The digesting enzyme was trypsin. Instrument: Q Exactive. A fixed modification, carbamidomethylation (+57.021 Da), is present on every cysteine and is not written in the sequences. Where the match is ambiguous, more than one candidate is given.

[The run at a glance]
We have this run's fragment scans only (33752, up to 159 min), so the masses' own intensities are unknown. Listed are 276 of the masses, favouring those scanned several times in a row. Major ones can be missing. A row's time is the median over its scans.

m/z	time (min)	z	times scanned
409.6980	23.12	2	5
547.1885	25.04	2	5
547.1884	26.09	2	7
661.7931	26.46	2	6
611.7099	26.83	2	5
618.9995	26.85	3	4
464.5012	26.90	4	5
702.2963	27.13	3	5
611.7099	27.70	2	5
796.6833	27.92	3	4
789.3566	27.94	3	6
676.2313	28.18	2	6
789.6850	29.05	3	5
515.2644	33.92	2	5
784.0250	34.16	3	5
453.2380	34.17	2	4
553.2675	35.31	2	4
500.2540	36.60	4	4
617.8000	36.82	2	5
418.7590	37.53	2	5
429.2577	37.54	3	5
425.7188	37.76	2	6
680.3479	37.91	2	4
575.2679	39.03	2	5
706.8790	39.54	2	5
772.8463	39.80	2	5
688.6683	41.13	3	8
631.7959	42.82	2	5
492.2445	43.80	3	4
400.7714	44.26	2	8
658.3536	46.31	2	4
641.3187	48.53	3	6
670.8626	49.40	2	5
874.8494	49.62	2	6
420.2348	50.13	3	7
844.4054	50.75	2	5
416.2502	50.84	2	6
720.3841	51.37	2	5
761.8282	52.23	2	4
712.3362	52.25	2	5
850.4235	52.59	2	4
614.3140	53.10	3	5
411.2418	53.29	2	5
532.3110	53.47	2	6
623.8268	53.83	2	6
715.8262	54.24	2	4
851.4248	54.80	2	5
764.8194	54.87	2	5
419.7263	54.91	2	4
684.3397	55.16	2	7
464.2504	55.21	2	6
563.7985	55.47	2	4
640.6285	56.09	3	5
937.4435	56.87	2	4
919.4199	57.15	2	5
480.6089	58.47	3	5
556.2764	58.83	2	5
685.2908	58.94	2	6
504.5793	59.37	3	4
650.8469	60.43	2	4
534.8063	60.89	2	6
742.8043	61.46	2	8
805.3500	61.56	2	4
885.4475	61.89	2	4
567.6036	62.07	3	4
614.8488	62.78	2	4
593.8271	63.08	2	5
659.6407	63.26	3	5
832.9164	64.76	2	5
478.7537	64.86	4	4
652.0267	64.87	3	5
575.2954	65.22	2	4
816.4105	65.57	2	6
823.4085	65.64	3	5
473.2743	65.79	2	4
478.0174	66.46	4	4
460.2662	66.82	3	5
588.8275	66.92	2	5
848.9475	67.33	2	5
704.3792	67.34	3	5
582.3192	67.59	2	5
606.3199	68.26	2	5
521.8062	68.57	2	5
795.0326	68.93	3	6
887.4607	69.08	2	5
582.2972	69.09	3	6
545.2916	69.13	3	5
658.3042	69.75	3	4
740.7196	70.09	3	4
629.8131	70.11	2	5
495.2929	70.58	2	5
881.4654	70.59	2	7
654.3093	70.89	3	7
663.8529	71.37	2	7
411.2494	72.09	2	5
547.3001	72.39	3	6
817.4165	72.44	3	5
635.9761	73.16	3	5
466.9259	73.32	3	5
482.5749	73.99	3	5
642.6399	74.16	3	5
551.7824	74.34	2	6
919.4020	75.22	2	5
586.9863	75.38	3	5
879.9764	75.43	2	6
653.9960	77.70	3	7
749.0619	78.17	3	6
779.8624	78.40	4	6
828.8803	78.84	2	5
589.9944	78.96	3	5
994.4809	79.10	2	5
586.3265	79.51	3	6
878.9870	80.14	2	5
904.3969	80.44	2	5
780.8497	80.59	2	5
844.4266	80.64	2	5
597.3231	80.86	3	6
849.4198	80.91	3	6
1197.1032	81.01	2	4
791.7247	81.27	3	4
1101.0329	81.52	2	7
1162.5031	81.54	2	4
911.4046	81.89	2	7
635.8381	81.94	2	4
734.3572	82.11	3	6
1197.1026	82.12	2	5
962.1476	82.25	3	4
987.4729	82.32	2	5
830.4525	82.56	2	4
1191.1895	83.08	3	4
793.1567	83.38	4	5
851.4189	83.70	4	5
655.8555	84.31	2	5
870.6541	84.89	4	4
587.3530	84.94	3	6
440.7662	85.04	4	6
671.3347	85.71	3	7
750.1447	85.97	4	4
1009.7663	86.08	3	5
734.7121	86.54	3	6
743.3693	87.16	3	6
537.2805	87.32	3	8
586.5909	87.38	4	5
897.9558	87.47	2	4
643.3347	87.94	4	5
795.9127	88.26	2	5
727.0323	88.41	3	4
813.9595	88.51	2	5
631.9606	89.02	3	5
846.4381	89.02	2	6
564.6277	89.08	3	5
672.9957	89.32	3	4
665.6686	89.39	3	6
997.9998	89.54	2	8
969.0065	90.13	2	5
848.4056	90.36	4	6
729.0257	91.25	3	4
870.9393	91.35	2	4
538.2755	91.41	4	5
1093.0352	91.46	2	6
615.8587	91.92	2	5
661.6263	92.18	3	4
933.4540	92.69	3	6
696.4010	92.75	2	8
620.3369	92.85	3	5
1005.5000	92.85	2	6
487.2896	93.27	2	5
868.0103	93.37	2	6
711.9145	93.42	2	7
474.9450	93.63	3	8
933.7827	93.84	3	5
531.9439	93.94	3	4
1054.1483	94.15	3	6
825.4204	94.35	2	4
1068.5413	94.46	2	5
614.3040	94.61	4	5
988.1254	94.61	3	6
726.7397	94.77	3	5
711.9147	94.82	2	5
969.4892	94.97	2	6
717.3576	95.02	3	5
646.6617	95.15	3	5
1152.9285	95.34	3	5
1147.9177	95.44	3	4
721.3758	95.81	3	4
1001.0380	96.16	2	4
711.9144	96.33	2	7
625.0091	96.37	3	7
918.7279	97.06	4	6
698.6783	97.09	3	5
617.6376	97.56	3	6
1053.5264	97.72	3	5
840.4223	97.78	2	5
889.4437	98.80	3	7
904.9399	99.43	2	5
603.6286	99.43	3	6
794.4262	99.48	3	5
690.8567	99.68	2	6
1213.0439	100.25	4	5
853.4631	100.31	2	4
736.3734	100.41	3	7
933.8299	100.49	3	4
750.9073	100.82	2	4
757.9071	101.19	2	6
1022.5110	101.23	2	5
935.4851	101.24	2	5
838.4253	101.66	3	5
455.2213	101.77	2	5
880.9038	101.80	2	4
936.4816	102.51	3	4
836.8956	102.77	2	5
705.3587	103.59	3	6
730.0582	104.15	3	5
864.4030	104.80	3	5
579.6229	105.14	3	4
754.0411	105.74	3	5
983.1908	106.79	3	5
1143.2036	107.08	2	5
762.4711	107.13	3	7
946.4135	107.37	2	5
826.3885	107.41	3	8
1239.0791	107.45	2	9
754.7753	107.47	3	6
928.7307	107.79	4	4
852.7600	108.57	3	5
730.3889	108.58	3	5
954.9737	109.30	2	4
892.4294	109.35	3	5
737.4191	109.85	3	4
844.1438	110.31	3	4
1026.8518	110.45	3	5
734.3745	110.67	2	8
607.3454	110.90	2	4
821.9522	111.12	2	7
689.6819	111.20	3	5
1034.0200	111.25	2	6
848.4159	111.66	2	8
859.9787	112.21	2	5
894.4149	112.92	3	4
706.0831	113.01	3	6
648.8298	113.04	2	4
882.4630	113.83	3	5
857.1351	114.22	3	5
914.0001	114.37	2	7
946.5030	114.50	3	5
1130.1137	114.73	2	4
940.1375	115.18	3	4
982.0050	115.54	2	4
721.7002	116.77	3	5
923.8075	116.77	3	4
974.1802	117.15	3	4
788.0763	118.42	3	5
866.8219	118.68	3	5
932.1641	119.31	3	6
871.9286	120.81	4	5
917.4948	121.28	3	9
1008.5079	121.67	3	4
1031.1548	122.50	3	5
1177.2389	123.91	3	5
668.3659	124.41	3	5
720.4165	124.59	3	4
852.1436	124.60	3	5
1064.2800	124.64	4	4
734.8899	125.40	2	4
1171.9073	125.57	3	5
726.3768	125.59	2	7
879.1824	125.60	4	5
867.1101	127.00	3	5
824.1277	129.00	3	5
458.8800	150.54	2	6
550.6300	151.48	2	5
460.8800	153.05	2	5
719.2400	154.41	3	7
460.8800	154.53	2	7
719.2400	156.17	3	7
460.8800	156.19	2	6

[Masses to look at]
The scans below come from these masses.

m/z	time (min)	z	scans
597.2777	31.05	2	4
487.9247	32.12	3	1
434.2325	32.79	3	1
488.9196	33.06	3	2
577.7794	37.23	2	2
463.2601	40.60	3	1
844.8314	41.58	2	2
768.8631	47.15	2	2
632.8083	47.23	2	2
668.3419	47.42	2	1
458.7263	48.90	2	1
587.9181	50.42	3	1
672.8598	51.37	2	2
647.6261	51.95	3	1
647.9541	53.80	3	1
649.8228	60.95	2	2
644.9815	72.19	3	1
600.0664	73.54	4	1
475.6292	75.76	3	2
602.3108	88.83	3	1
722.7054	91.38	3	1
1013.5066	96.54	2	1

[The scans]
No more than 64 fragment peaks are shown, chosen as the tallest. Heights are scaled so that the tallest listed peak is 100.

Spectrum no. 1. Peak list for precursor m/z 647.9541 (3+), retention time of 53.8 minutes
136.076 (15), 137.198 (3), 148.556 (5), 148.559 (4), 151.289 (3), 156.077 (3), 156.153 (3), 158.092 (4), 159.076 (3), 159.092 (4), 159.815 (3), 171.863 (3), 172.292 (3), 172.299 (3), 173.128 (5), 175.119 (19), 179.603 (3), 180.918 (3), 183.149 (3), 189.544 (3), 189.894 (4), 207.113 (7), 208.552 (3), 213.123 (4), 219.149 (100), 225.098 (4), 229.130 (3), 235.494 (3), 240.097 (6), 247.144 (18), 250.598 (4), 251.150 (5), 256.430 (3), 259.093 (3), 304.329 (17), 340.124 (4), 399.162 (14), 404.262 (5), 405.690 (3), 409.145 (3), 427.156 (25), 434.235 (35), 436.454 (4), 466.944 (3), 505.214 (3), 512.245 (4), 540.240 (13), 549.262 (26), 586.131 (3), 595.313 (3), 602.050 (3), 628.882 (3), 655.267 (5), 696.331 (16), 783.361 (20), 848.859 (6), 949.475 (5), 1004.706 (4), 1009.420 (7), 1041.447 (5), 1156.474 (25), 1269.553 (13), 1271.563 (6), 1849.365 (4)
Peptide: FVSSDHLDEESFN(+0.98)STAR, probability 99%
Peak labels: 158.092 y1-NH3, 175.119 y1, 219.149 a2, 229.130 b2-H2O, 247.144 b2, 251.150 int HL, 259.093 int EE, 340.124 int SDH, 427.156 int SSDH, 434.235 y4, 549.262 y5, 696.331 y6, 783.361 y7, 848.859 b15²⁺, 1041.447 y9, 1156.474 y10, 1269.553 y11

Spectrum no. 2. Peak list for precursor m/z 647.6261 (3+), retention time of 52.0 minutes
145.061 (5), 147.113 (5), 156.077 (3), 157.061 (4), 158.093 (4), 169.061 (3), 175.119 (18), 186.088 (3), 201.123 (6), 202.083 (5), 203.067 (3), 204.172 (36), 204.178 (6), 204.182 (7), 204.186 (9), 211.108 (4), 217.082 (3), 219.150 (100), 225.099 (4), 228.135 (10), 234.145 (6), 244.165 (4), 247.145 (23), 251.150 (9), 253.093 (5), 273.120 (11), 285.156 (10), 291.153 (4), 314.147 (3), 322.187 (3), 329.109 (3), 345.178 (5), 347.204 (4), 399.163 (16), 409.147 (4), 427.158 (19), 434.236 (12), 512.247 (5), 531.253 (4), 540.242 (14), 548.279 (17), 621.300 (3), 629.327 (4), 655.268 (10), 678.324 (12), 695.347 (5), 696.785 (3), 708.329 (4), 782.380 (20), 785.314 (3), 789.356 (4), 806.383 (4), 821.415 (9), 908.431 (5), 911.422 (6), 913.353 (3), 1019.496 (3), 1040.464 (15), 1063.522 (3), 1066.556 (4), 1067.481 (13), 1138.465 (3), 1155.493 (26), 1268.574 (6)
Compared with scan 1, this peptide measures about 0.98 Da lighter. The peaks in common include scan 1's b2, y1 and y4. Shifted by that mass: scan 1's y5 to 548.279, y6 to 695.347, y7 to 782.380, y9 to 1040.464, y10 to 1155.493.
Peptide: FVSSDHLDEESFNSTAR, probability 99%
Peak labels: 158.093 y1-NH3, 175.119 y1, 202.083 int NS, 203.067 int SD, 217.082 int ES, 219.150 a2, 225.099 int DH-CO, 247.145 b2, 251.150 int HL, 253.093 int DH, 347.204 y3, 427.158 int SSDH, 434.236 y4, 531.253 y5-NH3, 548.279 y5, 678.324 y6-NH3, 695.347 y6, 782.380 y7, 911.422 y8, 1040.464 y9, 1138.465 y10-NH3, 1155.493 y10, 1268.574 y11

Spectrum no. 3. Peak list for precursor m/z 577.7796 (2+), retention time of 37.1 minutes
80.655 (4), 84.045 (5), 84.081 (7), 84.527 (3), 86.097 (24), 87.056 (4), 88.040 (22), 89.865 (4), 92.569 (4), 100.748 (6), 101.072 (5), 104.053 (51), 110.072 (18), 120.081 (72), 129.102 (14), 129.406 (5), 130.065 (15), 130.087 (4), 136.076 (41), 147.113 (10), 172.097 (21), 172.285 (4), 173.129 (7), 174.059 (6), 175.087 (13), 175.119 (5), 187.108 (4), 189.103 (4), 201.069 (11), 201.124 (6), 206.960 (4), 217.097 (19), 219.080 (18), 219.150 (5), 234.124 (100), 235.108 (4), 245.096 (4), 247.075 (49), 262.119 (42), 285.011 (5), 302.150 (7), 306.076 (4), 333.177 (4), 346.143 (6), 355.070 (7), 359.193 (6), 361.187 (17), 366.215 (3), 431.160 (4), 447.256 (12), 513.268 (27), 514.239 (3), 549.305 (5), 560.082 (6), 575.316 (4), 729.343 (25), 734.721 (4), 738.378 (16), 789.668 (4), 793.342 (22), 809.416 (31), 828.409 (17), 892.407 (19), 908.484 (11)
Peptide: MDVAYQAQTK, probability 99%
Peak labels: 84.045 imm. Q-NH3, 84.081 imm. K-NH3, 88.040 imm. D, 101.072 imm. Q, 104.053 imm. M, 129.102 y1-H2O, 130.087 y1-NH3, 136.076 imm. Y, 147.113 y1, 219.080 a2, 247.075 b2, 346.143 b3, 359.193 y3-NH3, 447.256 y4, 575.316 y5, 738.378 y6, 809.416 y7, 908.484 y8

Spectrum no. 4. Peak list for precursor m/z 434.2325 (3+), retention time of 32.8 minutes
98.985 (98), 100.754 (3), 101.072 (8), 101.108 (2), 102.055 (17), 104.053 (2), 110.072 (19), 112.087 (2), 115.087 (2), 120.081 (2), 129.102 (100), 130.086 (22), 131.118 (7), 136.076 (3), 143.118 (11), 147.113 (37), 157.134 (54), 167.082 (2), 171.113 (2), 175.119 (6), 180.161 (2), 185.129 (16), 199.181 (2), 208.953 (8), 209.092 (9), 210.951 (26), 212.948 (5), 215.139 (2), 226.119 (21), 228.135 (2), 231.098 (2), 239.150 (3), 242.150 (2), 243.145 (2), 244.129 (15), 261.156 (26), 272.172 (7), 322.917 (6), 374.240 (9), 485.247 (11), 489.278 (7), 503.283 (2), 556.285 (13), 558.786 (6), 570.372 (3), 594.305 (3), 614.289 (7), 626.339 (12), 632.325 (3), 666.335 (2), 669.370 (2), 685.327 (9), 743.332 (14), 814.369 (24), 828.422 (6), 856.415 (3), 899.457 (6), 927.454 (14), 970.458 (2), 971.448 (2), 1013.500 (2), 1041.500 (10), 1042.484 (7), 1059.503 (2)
Peptide: IFIADETHLNK, probability 65%; or RLAEVNDELNK, probability 15%
Peak labels (best match): 101.108 imm. K, 102.055 imm. E, 110.072 imm. H, 120.081 imm. F, 129.102 y1-H2O, 130.086 y1-NH3, 147.113 y1, 243.145 b2-H2O, 244.129 y2-NH3, 261.156 b2, 374.240 b3, 594.305 y10²⁺, 856.415 y7, 899.457 a8, 927.454 b8

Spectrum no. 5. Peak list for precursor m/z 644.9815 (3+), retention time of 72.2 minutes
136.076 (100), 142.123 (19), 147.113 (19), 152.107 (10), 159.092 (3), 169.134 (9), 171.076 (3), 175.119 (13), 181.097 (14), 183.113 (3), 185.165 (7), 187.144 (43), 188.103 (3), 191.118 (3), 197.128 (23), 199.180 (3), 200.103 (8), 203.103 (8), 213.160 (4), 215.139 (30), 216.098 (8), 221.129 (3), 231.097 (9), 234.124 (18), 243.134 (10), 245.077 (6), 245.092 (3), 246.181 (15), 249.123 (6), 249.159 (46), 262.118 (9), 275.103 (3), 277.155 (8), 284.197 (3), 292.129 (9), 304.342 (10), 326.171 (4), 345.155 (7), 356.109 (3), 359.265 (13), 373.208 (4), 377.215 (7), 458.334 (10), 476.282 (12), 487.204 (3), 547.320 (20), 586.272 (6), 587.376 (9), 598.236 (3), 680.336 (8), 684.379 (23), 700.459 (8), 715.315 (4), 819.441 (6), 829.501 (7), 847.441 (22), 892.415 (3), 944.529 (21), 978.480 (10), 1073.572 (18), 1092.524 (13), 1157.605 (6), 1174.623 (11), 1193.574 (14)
Peptide: IYQSTFTNMYHAVTTR, probability 99%
Peak labels: 136.076 imm. Y, 175.119 y1, 249.159 a2, 277.155 b2, 373.208 int AVTT, 377.215 y3, 476.282 y4, 547.320 y5, 684.379 y6, 847.441 y7, 978.480 y8, 1092.524 y9, 1193.574 y10
Looks chimeric with: LTEDELEVIVK, charge 2, m/z 644.36; its peaks: 147.113 y1, 215.139 b2, 246.181 y2, 359.265 y3, 458.334 y4, 587.376 y5, 700.459 y6, 829.501 y7, 944.529 y8, 1073.572 y9, 1174.623 y10

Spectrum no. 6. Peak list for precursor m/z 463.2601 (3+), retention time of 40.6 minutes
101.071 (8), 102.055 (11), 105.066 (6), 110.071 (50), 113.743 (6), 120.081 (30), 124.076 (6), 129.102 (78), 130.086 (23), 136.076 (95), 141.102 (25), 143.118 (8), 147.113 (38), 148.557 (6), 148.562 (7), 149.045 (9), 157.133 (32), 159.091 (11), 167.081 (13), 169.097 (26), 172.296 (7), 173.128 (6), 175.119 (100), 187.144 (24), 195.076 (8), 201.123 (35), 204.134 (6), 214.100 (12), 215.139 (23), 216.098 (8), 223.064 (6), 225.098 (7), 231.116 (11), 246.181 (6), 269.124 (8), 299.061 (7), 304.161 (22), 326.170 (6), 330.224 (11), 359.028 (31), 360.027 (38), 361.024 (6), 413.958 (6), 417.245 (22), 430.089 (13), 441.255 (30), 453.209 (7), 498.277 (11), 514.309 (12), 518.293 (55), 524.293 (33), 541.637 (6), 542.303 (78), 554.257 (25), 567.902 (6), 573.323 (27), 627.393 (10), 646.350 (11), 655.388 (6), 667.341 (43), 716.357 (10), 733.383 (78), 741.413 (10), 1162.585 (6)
Peptide: RVGQTLSQTIER, probability 99%
Peak labels: 101.071 imm. Q, 102.055 imm. E, 120.081 b2-NH3²⁺, 175.119 y1, 304.161 y2, 417.245 y3, 441.255 b4, 514.309 a5, 518.293 y4, 524.293 b5-H2O, 542.303 b5, 627.393 a6, 646.350 y5, 655.388 b6, 716.357 y6-NH3, 733.383 y6

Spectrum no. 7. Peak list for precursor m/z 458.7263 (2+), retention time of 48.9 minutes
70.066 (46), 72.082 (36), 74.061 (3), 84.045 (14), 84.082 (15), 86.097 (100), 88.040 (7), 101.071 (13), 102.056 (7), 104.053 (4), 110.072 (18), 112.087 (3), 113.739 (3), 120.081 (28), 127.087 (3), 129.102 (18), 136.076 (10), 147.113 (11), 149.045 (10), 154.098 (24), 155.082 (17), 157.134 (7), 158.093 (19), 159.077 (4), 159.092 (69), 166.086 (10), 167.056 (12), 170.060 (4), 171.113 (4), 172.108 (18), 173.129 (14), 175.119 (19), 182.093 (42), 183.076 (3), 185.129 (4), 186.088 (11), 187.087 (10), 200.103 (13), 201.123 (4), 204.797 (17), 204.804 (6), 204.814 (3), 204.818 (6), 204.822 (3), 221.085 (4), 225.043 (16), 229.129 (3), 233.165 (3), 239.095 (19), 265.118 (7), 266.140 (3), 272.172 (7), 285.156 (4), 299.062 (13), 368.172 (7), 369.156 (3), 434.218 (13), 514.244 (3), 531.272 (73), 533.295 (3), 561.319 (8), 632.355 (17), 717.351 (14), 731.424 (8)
Peptide: QAWPGMAR, probability 95%
Peak labels: 70.066 imm. P, 84.045 imm. Q-NH3, 101.071 a1, 104.053 imm. M, 112.087 imm. R-NH3, 158.093 y1-NH3, 159.092 imm. W, 172.108 a2, 175.119 y1, 182.093 b2-H2O, 183.076 b2-NH3, 200.103 b2, 229.129 y2-NH3, 266.140 y5²⁺, 368.172 b3-H2O, 369.156 b3-NH3, 434.218 y4, 514.244 y5-NH3, 531.272 y5, 717.351 y6

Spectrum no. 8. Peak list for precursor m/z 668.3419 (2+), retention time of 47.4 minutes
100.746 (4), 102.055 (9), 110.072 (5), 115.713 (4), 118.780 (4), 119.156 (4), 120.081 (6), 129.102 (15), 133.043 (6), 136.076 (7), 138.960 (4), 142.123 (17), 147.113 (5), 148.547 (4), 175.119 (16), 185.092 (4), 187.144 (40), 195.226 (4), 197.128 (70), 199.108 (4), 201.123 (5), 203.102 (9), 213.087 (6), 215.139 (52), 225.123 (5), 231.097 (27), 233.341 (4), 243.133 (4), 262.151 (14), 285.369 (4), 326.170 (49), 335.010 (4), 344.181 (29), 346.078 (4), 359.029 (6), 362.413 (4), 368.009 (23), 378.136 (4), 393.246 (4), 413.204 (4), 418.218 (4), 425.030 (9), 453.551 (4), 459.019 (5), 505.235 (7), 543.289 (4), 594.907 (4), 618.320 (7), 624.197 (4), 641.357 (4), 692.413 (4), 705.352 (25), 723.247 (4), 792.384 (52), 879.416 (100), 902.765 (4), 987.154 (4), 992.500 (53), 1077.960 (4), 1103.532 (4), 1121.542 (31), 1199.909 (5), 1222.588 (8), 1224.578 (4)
Peptide: ITELSSSLNESR, probability 99%
Peak labels: 102.055 imm. E, 175.119 y1, 187.144 a2, 197.128 b2-H2O, 201.123 int LS, 203.102 int TE-CO, 213.087 int TE-H2O, 215.139 b2, 225.123 int EL-H2O, 231.097 int TE, 243.133 int EL, 262.151 y2, 326.170 b3-H2O, 344.181 b3, 505.235 y4, 618.320 y5, 705.352 y6, 792.384 y7, 879.416 y8, 992.500 y9, 1103.532 y10-H2O, 1121.542 y10, 1222.588 y11

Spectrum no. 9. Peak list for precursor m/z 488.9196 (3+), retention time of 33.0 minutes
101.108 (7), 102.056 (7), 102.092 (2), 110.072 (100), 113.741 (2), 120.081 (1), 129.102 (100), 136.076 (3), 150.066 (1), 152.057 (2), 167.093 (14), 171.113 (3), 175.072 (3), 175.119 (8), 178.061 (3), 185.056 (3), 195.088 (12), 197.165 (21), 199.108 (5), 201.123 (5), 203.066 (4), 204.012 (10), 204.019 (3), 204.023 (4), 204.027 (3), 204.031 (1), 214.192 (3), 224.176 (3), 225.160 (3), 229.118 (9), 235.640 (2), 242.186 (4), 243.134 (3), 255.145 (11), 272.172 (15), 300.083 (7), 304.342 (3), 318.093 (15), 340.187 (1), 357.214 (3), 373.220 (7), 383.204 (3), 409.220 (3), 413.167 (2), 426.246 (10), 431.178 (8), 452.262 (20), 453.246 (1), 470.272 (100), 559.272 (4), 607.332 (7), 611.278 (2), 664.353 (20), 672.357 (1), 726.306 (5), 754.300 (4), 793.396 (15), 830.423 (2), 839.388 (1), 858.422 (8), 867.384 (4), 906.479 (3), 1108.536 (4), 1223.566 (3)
Peptide: KIDSDLEGHPTPR, probability 99%
Peak labels: 101.108 a1, 102.056 imm. E, 110.072 imm. H, 167.093 int GH-CO, 171.113 int PT-CO, 175.072 int DS-CO, 175.119 y1, 185.056 int DS-H2O, 195.088 int GH, 199.108 int PT, 201.123 int ID-CO, 203.066 int DS, 214.192 a2, 224.176 b2-H2O, 225.160 b2-NH3, 229.118 int ID, 235.640 y4²⁺, 242.186 b2, 243.134 int LE, 255.145 y2-NH3, 272.172 y2, 300.083 int DSD-H2O, 318.093 int DSD, 340.187 b3-NH3, 357.214 b3, 373.220 y3, 431.178 int IDSD, 452.262 y4-H2O, 453.246 y4-NH3, 470.272 y4, 559.272 b5, 607.332 y5, 664.353 y6, 672.357 b6, 793.396 y7, 830.423 a8, 858.422 b8, 906.479 y8, 1108.536 y10, 1223.566 y11

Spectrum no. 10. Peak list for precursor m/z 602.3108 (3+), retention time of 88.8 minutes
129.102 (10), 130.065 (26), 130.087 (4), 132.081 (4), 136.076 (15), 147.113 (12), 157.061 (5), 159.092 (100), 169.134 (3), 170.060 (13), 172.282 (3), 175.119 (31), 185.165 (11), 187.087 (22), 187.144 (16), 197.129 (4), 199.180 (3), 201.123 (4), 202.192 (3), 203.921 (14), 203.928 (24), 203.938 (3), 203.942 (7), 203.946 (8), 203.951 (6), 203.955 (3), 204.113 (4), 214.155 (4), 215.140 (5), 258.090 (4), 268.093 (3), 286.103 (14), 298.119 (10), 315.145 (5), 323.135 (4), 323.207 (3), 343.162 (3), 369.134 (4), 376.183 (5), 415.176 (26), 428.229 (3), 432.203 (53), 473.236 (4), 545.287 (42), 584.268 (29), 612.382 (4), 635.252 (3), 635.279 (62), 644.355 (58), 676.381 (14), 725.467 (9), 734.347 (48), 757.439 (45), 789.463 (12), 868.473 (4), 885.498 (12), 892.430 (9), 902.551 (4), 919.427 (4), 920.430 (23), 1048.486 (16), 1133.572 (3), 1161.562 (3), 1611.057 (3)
Peptide: FRDTDVWQLVLPCR, probability 99%
Peak labels: 159.092 imm. W, 175.119 y1, 258.090 int PC, 315.145 int WQ, 415.176 y3-NH3, 428.229 int WQL, 432.203 y3, 545.287 y4, 635.279 b5, 644.355 y5, 734.347 b6, 757.439 y6, 868.473 y7-NH3, 885.498 y7, 892.430 a7, 920.430 b7, 1048.486 b8, 1133.572 a9, 1161.562 b9

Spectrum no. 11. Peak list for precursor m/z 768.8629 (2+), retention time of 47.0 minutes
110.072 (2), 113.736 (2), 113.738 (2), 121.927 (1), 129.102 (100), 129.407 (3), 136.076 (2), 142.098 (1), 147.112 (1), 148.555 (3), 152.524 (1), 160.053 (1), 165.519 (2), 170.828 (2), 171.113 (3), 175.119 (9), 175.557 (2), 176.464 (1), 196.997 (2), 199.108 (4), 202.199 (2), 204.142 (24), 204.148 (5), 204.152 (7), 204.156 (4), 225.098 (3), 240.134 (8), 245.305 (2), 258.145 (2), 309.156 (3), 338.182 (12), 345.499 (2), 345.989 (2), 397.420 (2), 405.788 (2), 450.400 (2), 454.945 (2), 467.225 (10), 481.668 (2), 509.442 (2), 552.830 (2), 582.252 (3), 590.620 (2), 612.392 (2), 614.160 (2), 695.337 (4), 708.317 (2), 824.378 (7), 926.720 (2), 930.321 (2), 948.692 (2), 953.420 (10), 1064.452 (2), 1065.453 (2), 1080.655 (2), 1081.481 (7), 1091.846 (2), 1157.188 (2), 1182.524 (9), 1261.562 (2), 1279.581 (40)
Peptide: (+42.01)-SKPTQEEIDEYR, probability 99%
Peak labels: 136.076 imm. Y, 175.119 y1, 240.134 b2-H2O, 258.145 b2, 338.182 y2, 467.225 y3, 582.252 y4, 695.337 y5, 824.378 y6, 953.420 y7, 1064.452 y8-NH3, 1065.453 y8-NH3+i, 1081.481 y8, 1182.524 y9, 1261.562 y10-H2O, 1279.581 y10

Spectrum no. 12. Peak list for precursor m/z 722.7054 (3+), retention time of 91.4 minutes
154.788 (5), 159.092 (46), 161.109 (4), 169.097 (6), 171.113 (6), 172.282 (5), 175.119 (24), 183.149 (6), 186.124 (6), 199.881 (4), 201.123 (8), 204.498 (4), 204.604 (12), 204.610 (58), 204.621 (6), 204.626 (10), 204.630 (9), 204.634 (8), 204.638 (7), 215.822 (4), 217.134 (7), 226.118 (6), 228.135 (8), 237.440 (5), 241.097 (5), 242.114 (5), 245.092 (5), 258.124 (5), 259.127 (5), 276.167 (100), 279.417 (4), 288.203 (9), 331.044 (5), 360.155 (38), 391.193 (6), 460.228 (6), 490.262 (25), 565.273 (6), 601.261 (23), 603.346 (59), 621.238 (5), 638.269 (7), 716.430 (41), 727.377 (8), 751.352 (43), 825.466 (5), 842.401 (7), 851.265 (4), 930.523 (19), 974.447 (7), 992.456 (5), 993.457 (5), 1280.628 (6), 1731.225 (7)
Peptide: WADQHIPGSPFDVLIVD(+14.02)SR, probability 55%; or WADQHIPGSPFDVLIVDSR(+14.02), probability 20%
Peak labels (best match): 159.092 imm. W, 175.119 y1, 242.114 int PGS, 258.124 b2, 360.155 int PFD, 391.193 y3, 490.262 y4, 601.261 int PGSPFD, 603.346 y5, 621.238 b5-NH3, 638.269 b5, 716.430 y6, 751.352 b6, 930.523 y8, 974.447 b9-H2O, 992.456 b9, 993.457 b9+i

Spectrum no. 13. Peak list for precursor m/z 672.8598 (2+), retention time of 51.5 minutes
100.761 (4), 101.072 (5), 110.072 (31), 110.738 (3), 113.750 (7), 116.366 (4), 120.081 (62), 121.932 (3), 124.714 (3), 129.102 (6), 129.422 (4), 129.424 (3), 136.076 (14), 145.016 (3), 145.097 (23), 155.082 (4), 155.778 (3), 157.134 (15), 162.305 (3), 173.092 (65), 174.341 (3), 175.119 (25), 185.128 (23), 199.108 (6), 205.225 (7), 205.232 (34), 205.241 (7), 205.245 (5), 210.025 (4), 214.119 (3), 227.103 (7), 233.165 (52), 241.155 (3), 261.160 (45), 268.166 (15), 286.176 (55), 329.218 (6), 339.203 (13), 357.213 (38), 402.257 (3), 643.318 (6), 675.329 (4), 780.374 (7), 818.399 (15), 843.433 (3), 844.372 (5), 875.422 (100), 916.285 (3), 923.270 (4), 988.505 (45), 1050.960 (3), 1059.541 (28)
Peptide: TALAIGSAQEVQ(+0.98)R, probability 60%; or TALAIGSAQ(+0.98)EVQR, probability 35%
Peak labels (best match): 101.072 imm. Q, 145.097 a2, 155.082 b2-H2O, 157.134 int AL-CO, 173.092 b2, 175.119 y1, 185.128 int AL, 268.166 b3-H2O, 286.176 b3, 329.218 a4, 339.203 b4-H2O, 357.213 b4, 818.399 y7, 875.422 y8, 988.505 y9, 1059.541 y10

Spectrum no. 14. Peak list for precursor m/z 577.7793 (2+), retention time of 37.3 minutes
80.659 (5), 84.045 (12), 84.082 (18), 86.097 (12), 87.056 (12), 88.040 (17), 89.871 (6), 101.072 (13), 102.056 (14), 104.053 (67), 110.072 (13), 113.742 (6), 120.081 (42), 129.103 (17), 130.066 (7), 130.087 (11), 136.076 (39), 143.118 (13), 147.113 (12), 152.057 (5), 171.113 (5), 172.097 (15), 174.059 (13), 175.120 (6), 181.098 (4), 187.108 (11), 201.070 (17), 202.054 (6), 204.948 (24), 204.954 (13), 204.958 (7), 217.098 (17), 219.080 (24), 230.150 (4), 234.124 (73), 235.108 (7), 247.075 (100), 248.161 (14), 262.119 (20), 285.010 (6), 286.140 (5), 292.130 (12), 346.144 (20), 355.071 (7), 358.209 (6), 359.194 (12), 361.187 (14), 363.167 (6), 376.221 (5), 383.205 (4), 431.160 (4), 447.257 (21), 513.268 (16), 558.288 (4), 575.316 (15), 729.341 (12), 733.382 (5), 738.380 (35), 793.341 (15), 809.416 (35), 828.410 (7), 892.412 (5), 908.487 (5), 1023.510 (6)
Same precursor as scan 3 and at about the same time. Recurring here: that scan's b2, b3, y1, y4, y5, y6, y7 and y8.
Peptide: MDVAYQAQTK, probability 99%
Peak labels: 84.045 imm. Q-NH3, 84.082 imm. K-NH3, 88.040 imm. D, 101.072 imm. Q, 104.053 imm. M, 129.103 y1-H2O, 130.087 y1-NH3, 136.076 imm. Y, 143.118 int VA-CO, 147.113 y1, 171.113 int VA, 219.080 a2, 230.150 y2-H2O, 235.108 int AY, 247.075 b2, 248.161 y2, 286.140 int DVA, 292.130 int YQ, 346.144 b3, 358.209 y3-H2O, 359.194 y3-NH3, 363.167 int AYQ, 376.221 y3, 447.257 y4, 558.288 y5-NH3, 575.316 y5, 738.380 y6, 809.416 y7, 908.487 y8, 1023.510 y9

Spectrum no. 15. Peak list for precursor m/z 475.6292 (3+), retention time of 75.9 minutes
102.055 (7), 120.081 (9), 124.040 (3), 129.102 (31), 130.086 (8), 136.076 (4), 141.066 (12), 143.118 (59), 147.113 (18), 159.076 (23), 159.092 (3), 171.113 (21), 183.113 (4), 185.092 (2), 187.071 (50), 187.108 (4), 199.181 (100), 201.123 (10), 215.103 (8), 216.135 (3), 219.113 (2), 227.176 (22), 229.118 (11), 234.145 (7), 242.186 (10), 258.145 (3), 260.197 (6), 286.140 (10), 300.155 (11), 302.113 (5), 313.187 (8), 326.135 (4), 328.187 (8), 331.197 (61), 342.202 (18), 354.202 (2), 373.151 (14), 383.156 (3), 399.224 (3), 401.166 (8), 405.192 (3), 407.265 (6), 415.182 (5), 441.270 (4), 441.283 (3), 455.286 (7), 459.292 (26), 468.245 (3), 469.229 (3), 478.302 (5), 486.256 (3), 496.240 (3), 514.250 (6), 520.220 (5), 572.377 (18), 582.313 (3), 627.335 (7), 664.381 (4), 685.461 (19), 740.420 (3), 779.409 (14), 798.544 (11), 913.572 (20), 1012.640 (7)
Peptide: LLGEVDLLIKPSK, probability 99%
Peak labels: 102.055 imm. E, 129.102 y1-H2O, 130.086 y1-NH3, 143.118 int LG-CO, 147.113 y1, 159.076 int GE-CO, 171.113 int LG, 185.092 int PS, 187.071 int GE, 187.108 int VD-CO, 199.181 a2, 201.123 int EV-CO, 215.103 int VD, 216.135 y2-H2O, 227.176 b2, 229.118 int EV, 234.145 y2, 242.186 int IK, 286.140 int GEV, 300.155 int LGE, 313.187 y3-H2O, 328.187 int VDL, 331.197 y3, 342.202 int DLL, 399.224 int LGEV, 401.166 int GEVD, 441.270 int VDLL, 441.283 y4-H2O, 455.286 int DLLI, 459.292 y4, 572.377 y5, 627.335 b6, 685.461 y6, 740.420 b7, 798.544 y7, 913.572 y8, 1012.640 y9

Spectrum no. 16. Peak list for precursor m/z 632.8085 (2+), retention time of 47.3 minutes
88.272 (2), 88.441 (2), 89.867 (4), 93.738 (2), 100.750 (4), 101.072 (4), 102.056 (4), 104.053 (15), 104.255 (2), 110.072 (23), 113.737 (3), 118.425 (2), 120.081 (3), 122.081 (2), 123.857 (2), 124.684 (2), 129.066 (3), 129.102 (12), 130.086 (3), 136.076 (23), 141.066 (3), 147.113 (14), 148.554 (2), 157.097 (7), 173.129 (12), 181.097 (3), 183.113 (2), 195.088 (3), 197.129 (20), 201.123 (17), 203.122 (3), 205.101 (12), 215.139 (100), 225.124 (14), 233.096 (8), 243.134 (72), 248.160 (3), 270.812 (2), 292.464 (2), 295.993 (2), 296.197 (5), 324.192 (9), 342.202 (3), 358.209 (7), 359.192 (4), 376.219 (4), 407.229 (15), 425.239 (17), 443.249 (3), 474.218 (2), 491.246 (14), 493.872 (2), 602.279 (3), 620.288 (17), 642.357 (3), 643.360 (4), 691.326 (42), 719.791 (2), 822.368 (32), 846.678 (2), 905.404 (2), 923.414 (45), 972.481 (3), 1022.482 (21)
Peptide: ELVTMAEDQTK, probability 99%
Peak labels: 101.072 imm. Q, 102.056 a1, 104.053 imm. M, 129.102 y1-H2O, 130.086 y1-NH3, 147.113 y1, 173.129 int VT-CO, 183.113 int VT-H2O, 201.123 int VT, 205.101 int TM-CO, 215.139 a2, 225.124 b2-H2O, 233.096 int TM, 243.134 b2, 248.160 y2, 324.192 b3-H2O, 342.202 b3, 358.209 y3-H2O, 359.192 y3-NH3, 376.219 y3, 425.239 b4-H2O, 443.249 b4, 474.218 y4-NH3, 491.246 y4, 602.279 y5-H2O, 620.288 y5, 691.326 y6, 822.368 y7, 905.404 y8-H2O, 923.414 y8, 1022.482 y9

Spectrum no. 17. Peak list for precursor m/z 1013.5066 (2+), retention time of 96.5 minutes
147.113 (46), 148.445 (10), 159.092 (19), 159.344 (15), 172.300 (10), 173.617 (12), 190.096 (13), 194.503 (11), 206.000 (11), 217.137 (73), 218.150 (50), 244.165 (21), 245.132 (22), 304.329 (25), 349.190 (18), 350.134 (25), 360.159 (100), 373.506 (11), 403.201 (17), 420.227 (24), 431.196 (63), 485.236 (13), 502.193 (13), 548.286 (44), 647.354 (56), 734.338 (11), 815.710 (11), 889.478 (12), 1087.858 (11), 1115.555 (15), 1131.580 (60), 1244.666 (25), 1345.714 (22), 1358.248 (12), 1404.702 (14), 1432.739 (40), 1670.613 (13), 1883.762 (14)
Peptide: MLDAYSTINQEVLQAMAK, probability 95%
Peak labels: 147.113 y1, 217.137 a2, 218.150 y2, 245.132 b2, 349.190 y3, 350.134 int DAY, 360.159 b3, 403.201 y4-NH3, 420.227 y4, 431.196 b4, 485.236 int INQE, 548.286 y5, 889.478 y8, 1131.580 y10, 1244.666 y11, 1345.714 y12, 1432.739 y13

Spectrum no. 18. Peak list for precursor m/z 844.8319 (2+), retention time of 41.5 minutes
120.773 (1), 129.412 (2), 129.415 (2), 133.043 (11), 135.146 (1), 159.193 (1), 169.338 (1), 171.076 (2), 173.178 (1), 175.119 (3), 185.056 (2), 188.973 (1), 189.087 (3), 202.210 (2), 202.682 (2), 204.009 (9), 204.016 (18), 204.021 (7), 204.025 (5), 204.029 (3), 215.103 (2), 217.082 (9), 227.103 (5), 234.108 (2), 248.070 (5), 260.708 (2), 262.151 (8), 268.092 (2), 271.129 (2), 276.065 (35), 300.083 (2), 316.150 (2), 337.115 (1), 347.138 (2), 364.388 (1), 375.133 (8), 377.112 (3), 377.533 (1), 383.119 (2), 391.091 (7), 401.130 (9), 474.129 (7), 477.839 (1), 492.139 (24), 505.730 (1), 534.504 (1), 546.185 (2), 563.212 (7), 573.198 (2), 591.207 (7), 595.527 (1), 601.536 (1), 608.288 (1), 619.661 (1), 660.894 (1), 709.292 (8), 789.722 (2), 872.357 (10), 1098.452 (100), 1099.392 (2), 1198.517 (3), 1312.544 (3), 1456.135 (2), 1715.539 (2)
Peptide: TDCDVPEYCTGESR, probability 99%
Peak labels: 133.043 imm. C(cam), 175.119 y1, 189.087 a2, 215.103 int DV, 217.082 b2, 227.103 int PE, 248.070 int DC-CO, 262.151 y2, 276.065 int DC, 375.133 int CDV, 377.112 b3, 391.091 int DCD, 474.129 b4-H2O, 492.139 b4, 563.212 a5, 573.198 b5-H2O, 591.207 b5, 709.292 y6, 872.357 y7, 1098.452 y9, 1312.544 y11

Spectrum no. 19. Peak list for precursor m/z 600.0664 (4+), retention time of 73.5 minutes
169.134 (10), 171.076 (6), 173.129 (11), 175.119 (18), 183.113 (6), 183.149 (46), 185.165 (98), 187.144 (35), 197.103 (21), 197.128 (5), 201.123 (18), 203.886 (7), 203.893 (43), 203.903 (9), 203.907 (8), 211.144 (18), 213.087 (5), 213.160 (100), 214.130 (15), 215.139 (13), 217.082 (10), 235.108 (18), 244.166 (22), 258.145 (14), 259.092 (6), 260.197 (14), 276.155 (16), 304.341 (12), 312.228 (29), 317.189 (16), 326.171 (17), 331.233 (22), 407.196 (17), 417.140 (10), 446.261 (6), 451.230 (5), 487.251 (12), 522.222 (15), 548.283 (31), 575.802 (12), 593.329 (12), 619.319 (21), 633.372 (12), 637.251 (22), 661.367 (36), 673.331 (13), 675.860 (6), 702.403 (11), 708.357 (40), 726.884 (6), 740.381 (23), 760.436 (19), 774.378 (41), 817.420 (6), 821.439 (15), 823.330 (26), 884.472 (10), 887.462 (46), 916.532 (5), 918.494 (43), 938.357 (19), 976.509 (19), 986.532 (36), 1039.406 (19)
Peptide: GRPTIEGRPGESLEPLDFDALK, probability 99%
Peak labels: 197.103 b2-NH3, 214.130 b2, 260.197 y2, 326.171 int PLD, 331.233 y3, 446.261 y4, 575.802 b11²⁺, 593.329 y5, 619.319 b12²⁺, 675.860 b13²⁺, 708.357 y6, 740.381 b14²⁺, 821.439 y7, 918.494 y8

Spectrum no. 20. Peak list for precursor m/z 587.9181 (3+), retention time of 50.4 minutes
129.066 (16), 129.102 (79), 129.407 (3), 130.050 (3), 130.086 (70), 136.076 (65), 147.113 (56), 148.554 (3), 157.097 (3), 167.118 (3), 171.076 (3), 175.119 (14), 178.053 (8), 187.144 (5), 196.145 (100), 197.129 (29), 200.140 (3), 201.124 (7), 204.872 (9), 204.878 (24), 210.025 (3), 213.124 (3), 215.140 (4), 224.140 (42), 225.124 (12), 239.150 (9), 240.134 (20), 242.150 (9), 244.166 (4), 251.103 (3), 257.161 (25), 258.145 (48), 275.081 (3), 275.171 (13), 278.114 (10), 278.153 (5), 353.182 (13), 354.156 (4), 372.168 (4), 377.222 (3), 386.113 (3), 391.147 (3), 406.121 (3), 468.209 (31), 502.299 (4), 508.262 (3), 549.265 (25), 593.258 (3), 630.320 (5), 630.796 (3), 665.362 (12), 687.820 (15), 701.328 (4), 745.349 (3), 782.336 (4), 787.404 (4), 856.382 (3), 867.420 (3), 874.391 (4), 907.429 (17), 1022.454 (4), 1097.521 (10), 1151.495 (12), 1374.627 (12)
Peptide: SFHYETSQNCMVMK, probability 90%
Peak labels: 129.102 y1-H2O, 130.086 y1-NH3, 136.076 imm. Y, 147.113 y1, 278.153 y2, 354.156 b3-H2O, 372.168 b3, 377.222 y3, 391.147 int CMV, 406.121 int NCM, 508.262 y4, 782.336 y6

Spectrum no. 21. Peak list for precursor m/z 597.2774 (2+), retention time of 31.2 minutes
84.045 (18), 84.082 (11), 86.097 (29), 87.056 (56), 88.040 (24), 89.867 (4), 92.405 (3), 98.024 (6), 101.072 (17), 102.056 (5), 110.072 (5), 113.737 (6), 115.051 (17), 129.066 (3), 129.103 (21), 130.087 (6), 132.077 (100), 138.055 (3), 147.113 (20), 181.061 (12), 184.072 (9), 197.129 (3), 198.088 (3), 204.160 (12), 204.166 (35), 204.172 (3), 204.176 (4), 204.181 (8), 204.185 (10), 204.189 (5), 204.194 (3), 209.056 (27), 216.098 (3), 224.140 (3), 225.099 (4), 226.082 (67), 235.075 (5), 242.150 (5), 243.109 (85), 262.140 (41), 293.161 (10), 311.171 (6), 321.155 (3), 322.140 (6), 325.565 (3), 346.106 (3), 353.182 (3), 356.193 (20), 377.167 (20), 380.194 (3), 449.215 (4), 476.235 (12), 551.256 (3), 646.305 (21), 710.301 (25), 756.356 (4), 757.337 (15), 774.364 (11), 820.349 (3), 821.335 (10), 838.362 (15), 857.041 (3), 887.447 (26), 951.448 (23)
Peptide: NQLQSM(+15.99)VDDK, probability 99%
Peak labels: 84.045 imm. Q-NH3, 84.082 imm. K-NH3, 86.097 imm. L/I, 87.056 a1, 88.040 imm. D, 101.072 imm. Q, 129.103 y1-H2O, 130.087 y1-NH3, 147.113 y1, 198.088 int QS-H2O, 216.098 int QS, 225.099 b2-H2O, 226.082 b2-NH3, 235.075 int SM(+15.99), 242.150 int QL, 243.109 b2, 262.140 y2, 356.193 b3, 377.167 y3, 476.235 y4, 646.305 y6-CH4SO, 710.301 y6, 774.364 y7-CH4SO, 820.349 y7-H2O, 821.335 y7-NH3, 838.362 y7, 887.447 y8-CH4SO, 951.448 y8

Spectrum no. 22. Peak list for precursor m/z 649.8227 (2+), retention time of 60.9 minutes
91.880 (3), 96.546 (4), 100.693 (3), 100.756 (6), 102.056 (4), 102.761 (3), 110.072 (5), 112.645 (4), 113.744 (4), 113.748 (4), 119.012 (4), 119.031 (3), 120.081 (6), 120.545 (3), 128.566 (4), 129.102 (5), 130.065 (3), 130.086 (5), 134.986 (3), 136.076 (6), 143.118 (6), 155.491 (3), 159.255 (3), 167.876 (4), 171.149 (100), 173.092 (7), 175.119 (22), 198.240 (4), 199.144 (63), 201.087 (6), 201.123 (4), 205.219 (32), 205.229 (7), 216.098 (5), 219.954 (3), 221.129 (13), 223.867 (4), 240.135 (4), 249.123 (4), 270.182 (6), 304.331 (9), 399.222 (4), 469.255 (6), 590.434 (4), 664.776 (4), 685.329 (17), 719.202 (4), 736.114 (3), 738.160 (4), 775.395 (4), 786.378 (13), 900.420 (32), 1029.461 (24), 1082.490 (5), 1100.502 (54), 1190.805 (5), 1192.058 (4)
Peptide: not identified

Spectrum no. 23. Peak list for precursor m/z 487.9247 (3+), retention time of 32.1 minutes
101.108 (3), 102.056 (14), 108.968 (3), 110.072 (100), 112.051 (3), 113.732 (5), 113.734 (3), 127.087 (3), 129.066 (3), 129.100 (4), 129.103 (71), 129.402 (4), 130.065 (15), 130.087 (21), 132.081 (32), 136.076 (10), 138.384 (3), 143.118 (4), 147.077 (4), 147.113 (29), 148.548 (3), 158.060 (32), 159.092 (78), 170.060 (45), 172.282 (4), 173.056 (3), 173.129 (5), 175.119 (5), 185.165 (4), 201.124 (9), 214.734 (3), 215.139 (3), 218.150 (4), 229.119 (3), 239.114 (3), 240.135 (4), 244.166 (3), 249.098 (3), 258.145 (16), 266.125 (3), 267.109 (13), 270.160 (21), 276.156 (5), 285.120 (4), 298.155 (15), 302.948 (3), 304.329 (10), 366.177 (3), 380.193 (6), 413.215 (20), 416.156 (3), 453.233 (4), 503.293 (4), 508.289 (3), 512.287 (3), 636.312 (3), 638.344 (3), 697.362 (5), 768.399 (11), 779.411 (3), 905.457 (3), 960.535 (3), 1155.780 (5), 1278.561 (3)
Peptide: WKLEHANAVHEK, probability 99%
Peak labels: 101.108 imm. K, 102.056 imm. E, 110.072 imm. H, 129.103 y1-H2O, 130.087 y1-NH3, 147.113 y1, 159.092 imm. W, 239.114 int EH-CO, 249.098 int EH-H2O, 258.145 y2-H2O, 267.109 int EH, 276.156 y2, 298.155 b2-NH3, 366.177 int VHE, 380.193 int LEH, 413.215 y3, 453.233 y8²⁺, 508.289 int KLEH, 512.287 y4, 638.344 y11²⁺, 697.362 y6, 768.399 y7, 905.457 y8

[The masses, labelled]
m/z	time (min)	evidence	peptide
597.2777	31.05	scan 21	NQLQSM(+15.99)VDDK
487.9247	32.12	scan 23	WKLEHANAVHEK
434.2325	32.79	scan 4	IFIADETHLNK (uncertain)
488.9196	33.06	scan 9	KIDSDLEGHPTPR
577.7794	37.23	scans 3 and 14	MDVAYQAQTK
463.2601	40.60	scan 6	RVGQTLSQTIER
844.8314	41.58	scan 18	TDCDVPEYCTGESR
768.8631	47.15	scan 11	(+42.01)-SKPTQEEIDEYR
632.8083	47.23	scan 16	ELVTMAEDQTK
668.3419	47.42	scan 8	ITELSSSLNESR
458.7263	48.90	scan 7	QAWPGMAR
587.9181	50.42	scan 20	SFHYETSQNCMVMK
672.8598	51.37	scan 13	TALAIGSAQEVQ(+0.98)R (site uncertain)
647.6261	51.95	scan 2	FVSSDHLDEESFNSTAR
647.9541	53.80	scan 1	FVSSDHLDEESFN(+0.98)STAR
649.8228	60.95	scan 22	unknown
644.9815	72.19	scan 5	IYQSTFTNMYHAVTTR
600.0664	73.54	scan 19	GRPTIEGRPGESLEPLDFDALK
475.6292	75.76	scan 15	LLGEVDLLIKPSK
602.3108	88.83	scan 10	FRDTDVWQLVLPCR
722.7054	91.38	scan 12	WADQHIPGSPFDVLIVD(+14.02)SR (uncertain)
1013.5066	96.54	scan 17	MLDAYSTINQEVLQAMAK